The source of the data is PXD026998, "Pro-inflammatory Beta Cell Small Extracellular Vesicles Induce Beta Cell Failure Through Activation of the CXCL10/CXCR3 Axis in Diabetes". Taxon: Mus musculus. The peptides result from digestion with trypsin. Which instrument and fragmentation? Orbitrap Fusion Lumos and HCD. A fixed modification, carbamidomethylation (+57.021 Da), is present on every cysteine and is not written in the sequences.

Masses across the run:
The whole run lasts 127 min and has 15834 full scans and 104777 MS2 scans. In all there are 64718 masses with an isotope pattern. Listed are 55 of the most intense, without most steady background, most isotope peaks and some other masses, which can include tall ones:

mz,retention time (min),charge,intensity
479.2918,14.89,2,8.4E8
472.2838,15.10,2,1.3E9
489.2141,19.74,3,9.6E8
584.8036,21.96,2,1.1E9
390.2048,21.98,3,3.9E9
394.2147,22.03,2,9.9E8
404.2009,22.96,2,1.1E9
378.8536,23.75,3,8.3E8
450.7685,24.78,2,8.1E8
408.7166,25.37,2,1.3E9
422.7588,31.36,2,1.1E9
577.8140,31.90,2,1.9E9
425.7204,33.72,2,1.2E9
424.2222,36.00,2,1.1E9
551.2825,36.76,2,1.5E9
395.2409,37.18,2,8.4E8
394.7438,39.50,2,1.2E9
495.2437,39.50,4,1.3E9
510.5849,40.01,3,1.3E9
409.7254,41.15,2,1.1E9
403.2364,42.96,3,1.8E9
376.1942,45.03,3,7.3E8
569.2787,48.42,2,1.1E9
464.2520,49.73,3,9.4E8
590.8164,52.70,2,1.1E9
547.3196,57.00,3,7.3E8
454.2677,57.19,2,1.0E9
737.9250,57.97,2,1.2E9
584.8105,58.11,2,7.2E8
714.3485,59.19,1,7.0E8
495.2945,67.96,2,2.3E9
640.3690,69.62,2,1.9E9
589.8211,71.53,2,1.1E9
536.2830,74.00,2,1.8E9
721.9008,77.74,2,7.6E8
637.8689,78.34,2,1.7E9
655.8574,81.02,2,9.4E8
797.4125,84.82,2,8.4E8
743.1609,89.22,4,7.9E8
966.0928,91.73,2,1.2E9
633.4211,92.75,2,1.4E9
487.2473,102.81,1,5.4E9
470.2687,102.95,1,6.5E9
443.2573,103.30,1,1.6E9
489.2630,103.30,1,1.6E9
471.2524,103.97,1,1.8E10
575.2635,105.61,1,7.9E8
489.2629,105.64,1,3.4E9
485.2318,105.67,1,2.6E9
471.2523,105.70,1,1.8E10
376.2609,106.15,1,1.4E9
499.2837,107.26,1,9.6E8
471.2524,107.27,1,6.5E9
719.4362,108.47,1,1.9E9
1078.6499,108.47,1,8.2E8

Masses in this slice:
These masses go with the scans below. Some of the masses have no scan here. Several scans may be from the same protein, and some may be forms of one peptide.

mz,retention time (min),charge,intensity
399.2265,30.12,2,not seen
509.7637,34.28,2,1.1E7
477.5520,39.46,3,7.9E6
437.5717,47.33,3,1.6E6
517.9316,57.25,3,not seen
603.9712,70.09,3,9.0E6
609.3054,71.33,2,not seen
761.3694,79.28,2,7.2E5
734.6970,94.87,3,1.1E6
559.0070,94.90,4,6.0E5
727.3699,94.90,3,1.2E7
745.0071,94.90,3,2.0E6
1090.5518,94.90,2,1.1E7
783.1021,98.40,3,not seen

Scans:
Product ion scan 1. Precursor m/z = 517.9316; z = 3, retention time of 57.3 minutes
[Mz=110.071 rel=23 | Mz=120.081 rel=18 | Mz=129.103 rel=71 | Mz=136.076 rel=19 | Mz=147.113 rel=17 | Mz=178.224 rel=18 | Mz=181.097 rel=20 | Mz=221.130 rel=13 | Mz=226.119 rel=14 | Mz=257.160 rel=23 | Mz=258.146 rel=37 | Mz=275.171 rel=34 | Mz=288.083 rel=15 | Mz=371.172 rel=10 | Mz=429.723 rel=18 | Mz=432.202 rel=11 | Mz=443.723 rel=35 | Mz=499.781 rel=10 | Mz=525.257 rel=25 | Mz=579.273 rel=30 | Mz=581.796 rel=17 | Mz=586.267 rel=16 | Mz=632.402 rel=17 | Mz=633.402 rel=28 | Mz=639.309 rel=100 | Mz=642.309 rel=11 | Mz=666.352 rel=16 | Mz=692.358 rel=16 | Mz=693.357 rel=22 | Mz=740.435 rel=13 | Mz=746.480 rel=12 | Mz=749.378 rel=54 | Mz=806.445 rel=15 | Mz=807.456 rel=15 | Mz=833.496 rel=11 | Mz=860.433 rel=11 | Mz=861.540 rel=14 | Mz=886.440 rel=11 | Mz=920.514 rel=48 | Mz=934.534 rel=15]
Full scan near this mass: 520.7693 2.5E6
Best hit: RSMGFIGHYLDQK [confident, 99%]
From: ATP-citrate synthase (Acly, Q91V92)
Assignments: 147.113: y1+; 275.171: y2+; 666.352: y5+; 860.433: y7+; 432.202: b4+; 579.273: b5+; 692.358: b6+; 749.378: b7+; 886.440: b8+; 443.723: b8++; 525.257: b9++; 581.796: b10++; 639.309: b11++; 129.103: y1-H2O+; 257.160: y2-H2O+; 258.146: y2-NH3+; 110.071: imm. H; 120.081: imm. F; 136.076: imm. Y

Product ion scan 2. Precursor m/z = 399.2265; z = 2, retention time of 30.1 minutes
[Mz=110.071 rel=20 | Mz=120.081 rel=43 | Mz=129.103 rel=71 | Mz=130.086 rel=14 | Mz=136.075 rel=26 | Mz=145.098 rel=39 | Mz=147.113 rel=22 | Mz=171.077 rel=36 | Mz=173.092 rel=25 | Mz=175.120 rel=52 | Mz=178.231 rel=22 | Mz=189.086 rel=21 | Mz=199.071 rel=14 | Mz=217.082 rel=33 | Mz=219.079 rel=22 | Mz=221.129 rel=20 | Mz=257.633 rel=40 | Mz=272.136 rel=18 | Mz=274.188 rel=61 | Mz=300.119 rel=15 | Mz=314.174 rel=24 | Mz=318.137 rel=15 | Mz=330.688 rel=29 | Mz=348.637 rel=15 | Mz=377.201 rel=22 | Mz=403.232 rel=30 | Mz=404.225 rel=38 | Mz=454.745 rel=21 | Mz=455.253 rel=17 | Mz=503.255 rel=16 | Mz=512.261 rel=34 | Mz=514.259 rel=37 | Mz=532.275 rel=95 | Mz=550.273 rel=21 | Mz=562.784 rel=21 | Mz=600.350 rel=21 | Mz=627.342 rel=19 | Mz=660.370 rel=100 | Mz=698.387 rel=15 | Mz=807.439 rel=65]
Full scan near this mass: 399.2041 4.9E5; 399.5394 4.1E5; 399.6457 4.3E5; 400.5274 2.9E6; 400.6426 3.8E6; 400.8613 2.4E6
Best hit: VALHMAR [confident, 99%]
From: Lymphokine-activated killer T-cell-originated protein kinase (Pbk, Q9JJ78)
Assignments: 175.120: y1+; 377.201: y3+; 514.259: y4+; 257.633: y4++; 627.342: y5+; 314.174: y5++; 698.387: y6+; 110.071: imm. H
Further peaks fit a co-eluting peptide: ATDTFKEEVR, charge 3, m/z 399.21; its peaks: 173.092: b2+; 274.188: y2+; 403.232: y3+; 532.275: y4+; 660.370: y5+; 807.439: y6+

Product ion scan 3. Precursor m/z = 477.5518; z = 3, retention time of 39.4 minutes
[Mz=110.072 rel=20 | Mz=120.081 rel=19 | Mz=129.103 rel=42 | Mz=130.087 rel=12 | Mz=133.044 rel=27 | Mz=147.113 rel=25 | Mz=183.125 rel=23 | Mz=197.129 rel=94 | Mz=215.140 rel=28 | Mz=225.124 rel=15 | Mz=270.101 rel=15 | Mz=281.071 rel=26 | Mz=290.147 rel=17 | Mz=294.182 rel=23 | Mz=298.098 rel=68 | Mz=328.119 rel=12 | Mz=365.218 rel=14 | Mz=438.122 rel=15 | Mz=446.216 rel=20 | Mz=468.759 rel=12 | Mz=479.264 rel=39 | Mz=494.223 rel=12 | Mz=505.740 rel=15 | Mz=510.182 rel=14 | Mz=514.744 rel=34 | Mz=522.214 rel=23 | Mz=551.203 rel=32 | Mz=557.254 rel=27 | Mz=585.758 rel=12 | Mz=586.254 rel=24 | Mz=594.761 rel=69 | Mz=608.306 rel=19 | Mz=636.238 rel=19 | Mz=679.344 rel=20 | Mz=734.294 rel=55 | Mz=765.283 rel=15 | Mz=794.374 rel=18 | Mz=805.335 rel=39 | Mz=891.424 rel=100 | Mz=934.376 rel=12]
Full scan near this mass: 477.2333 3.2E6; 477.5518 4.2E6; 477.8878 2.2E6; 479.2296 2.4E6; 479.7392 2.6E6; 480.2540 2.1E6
Best hit: ELCHPDAENAFK [confident, 99%]
From: Collectrin (Cltrn, Q9ESG4)
Assignments: 147.113: y1+; 294.182: y2+; 365.218: y3+; 479.264: y4+; 608.306: y5+; 679.344: y6+; 794.374: y7+; 891.424: y8+; 446.216: y8++; 514.744: y9++; 594.761: y10++; 129.103: y1-H2O+; 130.087: y1-NH3+; 505.740: y9-H2O++; 585.758: y10-H2O++; 586.254: y10-NH3++; 225.124: b2-H2O+; 522.214: b4-H2O+; 734.294: b6-H2O+; 805.335: b7-H2O+; 934.376: b8-H2O+; 215.140: a2+; 270.101: int(CH-CO); 298.098: int(CH); 510.182: int(CHPD); 110.072: imm. H; 120.081: imm. F; 133.044: imm. C(cam)

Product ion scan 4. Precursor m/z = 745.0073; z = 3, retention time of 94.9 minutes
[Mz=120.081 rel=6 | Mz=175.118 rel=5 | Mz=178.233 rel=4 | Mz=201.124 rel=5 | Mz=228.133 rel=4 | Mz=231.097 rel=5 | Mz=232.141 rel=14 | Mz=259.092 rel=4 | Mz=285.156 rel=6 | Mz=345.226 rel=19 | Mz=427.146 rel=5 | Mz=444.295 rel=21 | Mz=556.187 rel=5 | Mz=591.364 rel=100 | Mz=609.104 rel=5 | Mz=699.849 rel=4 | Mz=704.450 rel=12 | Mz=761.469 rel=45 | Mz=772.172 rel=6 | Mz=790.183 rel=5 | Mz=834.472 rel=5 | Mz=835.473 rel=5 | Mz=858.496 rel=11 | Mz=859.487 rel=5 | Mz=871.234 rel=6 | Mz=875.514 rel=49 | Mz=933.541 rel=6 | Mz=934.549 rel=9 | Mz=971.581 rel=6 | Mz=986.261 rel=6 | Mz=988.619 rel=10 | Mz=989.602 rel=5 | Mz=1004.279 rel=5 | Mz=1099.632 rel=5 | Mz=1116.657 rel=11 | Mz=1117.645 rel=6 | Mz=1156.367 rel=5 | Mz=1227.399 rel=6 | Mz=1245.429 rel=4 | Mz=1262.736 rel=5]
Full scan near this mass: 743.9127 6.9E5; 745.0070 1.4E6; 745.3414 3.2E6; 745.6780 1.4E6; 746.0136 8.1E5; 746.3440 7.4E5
Best hit: EEADEYVDIGALNGIFVLGR and an iron(III) ion in place of three protons (+52.911 Da), position not fixed by the fragments [fairly confident, 90%]
From: ATP-citrate synthase (Acly, Q91V92)
Assignments: 175.118: y1+; 232.141: y2+; 345.226: y3+; 444.295: y4+; 591.364: y5+; 704.450: y6+; 761.469: y7+; 875.514: y8+; 1116.657: y11+; 259.092: b2+; 790.183: b6+; 1004.279: b8+; 1245.429: b11+; 858.496: y8-NH3+; 971.581: y9-NH3+; 1099.632: y11-NH3+; 609.104: b5-H2O+; 772.172: b6-H2O+; 871.234: b7-H2O+; 986.261: b8-H2O+; 1156.367: b10-H2O+; 1227.399: b11-H2O+; 231.097: a2+; 228.133: int(LN); 285.156: int(LNG); 120.081: imm. F

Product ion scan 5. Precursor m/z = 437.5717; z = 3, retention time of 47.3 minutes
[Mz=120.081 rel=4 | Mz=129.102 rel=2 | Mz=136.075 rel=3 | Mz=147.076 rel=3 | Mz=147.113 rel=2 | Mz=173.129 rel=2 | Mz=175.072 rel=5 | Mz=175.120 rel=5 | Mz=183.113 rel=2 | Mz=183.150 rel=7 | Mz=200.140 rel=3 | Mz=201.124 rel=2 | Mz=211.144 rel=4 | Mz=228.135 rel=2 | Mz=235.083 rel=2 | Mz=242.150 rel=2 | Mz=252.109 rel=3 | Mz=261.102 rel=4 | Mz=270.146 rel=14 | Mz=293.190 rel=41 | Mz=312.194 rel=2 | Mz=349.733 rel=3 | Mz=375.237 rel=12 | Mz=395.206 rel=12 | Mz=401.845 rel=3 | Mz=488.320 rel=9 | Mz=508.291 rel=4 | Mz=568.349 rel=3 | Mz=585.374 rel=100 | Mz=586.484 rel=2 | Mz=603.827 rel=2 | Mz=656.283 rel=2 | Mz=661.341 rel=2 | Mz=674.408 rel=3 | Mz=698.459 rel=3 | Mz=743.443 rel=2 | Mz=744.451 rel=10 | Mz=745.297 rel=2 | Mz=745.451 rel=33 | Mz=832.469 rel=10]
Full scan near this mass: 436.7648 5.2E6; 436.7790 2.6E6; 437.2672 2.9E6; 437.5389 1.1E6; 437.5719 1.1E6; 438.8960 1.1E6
Best hit: NLNHPNIIGYR [fairly confident, 90%]
From: Lymphokine-activated killer T-cell-originated protein kinase (Pbk, Q9JJ78)
Assignments: 175.120: y1+; 395.206: y3+; 508.291: y4+; 832.469: y7+; 228.135: b2+; 200.140: a2+; 136.075: imm. Y

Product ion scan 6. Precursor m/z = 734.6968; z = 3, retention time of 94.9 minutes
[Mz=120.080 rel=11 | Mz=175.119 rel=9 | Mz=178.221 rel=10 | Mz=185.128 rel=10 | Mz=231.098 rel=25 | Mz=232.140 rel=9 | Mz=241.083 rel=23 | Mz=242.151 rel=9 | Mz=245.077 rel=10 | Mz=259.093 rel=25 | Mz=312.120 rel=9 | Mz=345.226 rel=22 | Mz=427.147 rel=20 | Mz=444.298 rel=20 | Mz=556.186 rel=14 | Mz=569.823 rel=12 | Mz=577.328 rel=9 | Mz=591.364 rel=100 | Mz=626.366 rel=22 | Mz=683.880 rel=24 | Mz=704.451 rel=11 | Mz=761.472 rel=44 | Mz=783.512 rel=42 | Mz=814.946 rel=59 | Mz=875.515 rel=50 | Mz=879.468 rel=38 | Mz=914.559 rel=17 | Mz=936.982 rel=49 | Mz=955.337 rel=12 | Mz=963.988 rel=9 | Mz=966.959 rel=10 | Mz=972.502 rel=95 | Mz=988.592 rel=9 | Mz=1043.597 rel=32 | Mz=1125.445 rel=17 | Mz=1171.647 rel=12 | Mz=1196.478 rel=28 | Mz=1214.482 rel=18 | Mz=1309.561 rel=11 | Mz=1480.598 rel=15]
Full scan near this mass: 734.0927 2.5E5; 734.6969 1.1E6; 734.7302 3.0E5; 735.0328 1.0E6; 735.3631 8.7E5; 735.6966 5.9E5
Best hit: unidentified

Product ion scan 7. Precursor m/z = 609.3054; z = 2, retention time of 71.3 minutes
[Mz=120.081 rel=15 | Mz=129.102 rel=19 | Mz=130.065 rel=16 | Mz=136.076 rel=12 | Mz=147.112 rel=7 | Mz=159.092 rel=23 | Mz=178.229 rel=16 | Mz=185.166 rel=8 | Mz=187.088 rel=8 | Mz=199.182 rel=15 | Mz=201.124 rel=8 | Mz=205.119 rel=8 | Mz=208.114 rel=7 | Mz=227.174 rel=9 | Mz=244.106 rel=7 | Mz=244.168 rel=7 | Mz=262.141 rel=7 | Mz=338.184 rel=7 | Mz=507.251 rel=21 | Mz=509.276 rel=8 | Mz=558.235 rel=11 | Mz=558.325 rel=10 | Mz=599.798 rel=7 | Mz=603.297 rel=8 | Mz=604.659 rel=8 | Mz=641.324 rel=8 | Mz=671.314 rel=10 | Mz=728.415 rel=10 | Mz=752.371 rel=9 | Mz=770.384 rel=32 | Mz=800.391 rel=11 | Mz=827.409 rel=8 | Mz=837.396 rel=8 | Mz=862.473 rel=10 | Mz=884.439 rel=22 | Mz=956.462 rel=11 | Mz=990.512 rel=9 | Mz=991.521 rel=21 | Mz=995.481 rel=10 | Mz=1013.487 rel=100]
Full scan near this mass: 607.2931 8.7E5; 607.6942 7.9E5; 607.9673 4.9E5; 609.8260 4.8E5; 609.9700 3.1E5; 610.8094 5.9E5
Best hit: EGAHYLVWGVS [confident, 98%]
Assignments: 205.119: y2+; 262.141: y3+; 558.235: b5+; 671.314: b6+; 770.384: b7+; 956.462: b8+; 1013.487: b9+; 507.251: b9++; 752.371: b7-H2O+; 995.481: b9-H2O+; 244.106: int(WG); 136.076: imm. Y; 159.092: imm. W

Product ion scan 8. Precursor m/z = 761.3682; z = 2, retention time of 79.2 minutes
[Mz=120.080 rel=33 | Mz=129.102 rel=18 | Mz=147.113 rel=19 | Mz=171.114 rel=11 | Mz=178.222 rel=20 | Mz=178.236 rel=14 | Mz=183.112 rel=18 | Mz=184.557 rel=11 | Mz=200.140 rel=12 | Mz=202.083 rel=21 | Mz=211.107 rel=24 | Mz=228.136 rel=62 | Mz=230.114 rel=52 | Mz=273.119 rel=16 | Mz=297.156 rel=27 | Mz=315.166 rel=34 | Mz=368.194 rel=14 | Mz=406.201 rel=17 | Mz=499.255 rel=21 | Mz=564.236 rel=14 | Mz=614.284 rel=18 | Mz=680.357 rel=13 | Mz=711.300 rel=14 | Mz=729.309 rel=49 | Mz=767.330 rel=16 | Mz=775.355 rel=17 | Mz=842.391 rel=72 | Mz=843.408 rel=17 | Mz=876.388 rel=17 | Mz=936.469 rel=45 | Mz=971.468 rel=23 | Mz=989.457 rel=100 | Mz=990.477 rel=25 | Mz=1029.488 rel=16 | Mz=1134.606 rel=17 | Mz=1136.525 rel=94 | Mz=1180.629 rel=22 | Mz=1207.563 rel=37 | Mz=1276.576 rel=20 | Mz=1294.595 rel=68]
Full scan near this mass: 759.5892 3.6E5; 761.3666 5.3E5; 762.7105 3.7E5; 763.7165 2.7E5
Best hit: INSAFFLDDHTLE [confident, 99%]
From: Collectrin (Cltrn, Q9ESG4)
Assignments: 499.255: y4+; 614.284: y5+; 729.309: y6+; 842.391: y7+; 989.457: y8+; 1136.525: y9+; 1207.563: y10+; 1294.595: y11+; 228.136: b2+; 315.166: b3+; 711.300: y6-H2O+; 1276.576: y11-H2O+; 211.107: b2-NH3+; 297.156: b3-H2O+; 368.194: b4-H2O+; 200.140: a2+; 202.083: int(NS); 273.119: int(NSA); 120.080: imm. F

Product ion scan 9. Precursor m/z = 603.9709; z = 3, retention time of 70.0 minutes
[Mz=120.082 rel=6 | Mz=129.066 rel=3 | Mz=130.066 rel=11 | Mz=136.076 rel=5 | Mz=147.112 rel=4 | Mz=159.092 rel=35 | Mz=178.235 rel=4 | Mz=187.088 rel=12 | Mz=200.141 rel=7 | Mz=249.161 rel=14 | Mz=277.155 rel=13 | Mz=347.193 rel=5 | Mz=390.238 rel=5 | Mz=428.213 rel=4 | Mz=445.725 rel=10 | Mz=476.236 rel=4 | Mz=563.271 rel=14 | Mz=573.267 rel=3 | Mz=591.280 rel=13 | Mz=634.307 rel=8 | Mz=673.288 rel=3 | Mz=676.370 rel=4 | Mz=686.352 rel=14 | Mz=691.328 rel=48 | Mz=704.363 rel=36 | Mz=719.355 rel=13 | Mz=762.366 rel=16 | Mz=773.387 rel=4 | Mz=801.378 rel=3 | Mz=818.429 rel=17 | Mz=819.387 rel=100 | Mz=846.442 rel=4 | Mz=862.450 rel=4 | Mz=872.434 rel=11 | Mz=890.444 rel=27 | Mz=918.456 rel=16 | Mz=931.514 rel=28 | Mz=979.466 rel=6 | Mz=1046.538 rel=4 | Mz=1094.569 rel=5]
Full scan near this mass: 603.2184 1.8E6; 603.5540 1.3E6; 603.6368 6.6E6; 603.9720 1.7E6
Best hit: no peptide assigned

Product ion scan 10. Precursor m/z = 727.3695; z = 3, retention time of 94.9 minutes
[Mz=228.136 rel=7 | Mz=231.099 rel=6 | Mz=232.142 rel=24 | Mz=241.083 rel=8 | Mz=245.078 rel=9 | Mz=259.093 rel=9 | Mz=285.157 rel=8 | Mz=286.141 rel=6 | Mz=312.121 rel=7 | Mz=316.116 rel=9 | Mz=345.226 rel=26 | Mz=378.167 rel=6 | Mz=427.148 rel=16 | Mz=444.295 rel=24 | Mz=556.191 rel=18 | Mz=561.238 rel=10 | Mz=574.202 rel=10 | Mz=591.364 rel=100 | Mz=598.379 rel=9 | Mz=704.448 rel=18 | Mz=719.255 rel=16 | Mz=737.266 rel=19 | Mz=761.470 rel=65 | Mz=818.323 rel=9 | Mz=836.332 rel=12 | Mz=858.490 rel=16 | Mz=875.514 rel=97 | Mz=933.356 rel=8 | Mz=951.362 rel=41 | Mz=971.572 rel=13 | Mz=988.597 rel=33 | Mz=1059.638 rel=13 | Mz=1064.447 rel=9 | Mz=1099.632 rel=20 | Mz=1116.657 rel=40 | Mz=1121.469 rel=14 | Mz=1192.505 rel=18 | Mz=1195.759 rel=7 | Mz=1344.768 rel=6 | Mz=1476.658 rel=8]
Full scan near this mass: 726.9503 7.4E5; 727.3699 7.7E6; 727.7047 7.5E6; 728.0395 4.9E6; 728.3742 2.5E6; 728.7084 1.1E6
Relative to scan 4, the neutral mass is about 52.91 Da lighter. Shared peaks include scan 4's y2+, y3+, y4+, y5+, y6+, y7+, y8+ and y11+. Shifted by that mass: scan 4's b6+ to 737.266, b8+ to 951.362, b11+ to 1192.505.
Best hit: EEADEYVDIGALNGIFVLGR [confident, 99%]
From: ATP-citrate synthase (Acly, Q91V92)
Assignments: 232.142: y2+; 345.226: y3+; 444.295: y4+; 591.364: y5+; 704.448: y6+; 761.470: y7+; 875.514: y8+; 988.597: y9+; 1059.638: y10+; 1116.657: y11+; 1344.768: y13+; 259.093: b2+; 574.202: b5+; 737.266: b6+; 836.332: b7+; 951.362: b8+; 1064.447: b9+; 1121.469: b10+; 1192.505: b11+; 1476.658: b14+; 858.490: y8-NH3+; 971.572: y9-NH3+; 1099.632: y11-NH3+; 241.083: b2-H2O+; 312.121: b3-H2O+; 427.148: b4-H2O+; 556.191: b5-H2O+; 719.255: b6-H2O+; 818.323: b7-H2O+; 933.356: b8-H2O+; 231.099: a2+; 228.136: int(LN); 245.078: int(DE); 285.157: int(LNG); 286.141: int(DIG); 316.116: int(EAD); 378.167: int(YVD)

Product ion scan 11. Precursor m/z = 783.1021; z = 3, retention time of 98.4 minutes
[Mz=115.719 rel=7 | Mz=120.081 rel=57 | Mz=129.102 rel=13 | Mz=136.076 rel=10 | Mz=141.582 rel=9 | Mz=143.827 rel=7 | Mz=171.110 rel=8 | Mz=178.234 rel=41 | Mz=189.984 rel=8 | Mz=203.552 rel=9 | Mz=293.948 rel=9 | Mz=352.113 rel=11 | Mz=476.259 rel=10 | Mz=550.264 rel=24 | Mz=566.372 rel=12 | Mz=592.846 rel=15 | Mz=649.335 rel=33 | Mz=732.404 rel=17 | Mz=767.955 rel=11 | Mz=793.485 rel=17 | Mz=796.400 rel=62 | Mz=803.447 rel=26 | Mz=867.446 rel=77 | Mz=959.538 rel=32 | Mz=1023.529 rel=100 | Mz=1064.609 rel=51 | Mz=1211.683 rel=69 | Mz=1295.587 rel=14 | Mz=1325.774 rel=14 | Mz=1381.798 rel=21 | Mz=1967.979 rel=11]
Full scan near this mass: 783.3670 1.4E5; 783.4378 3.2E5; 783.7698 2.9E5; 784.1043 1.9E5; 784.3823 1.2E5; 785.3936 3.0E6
Best hit: KPNLILNVDGFIGVAFVDM[Oxidation]LR [confident, 99%]
From: ATP-citrate synthase (Acly, Q91V92)
Assignments: 550.264: y4+; 649.335: y5+; 796.400: y6+; 867.446: y7+; 1023.529: y9+; 566.372: b5+; 793.485: b7+; 1064.609: b10+; 1211.683: b11+; 1381.798: b13+; 803.447: y7-CH4SO+; 959.538: y9-CH4SO+; 732.404: b14-NH3++; 120.081: imm. F

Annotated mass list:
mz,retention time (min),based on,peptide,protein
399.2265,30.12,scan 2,VALHMAR,Pbk
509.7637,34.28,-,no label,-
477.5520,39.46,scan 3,ELCHPDAENAFK,Cltrn
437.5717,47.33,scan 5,NLNHPNIIGYR,Pbk
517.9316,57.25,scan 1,RSMGFIGHYLDQK,Acly
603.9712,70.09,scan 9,no label,-
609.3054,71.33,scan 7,EGAHYLVWGVS,-
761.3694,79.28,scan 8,INSAFFLDDHTLE,Cltrn
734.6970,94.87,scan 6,no label,-
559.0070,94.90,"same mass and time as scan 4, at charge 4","EEADEYVDIGALNGIFVLGR, carrying an iron(III) ion in place of three protons (+52.911 Da) at an undetermined site",Acly
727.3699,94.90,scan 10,EEADEYVDIGALNGIFVLGR,Acly
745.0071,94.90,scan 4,EEADEYVDIGALNGIFVLGR + an iron(III) ion in place of three protons (+52.911 Da) (site open),Acly
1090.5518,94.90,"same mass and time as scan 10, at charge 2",EEADEYVDIGALNGIFVLGR,Acly
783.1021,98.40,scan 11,KPNLILNVDGFIGVAFVDM[Oxidation]LR,Acly

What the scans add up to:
- Scans 1, 4, 10 and 11: 3 peptides of ATP-citrate synthase (Acly, Q91V92). These scans cover residues 1008-1028 and 1036-1067 of its 1091 residues.
- Scans 2 and 5: 2 peptides of Lymphokine-activated killer T-cell-originated protein kinase (Pbk, Q9JJ78). These scans cover residues 90-100 and 145-151 of its 330 residues.
- Scans 3 and 8: 2 peptides of Collectrin (Cltrn, Q9ESG4). These scans cover residues 15-26 and 112-124 of its 222 residues.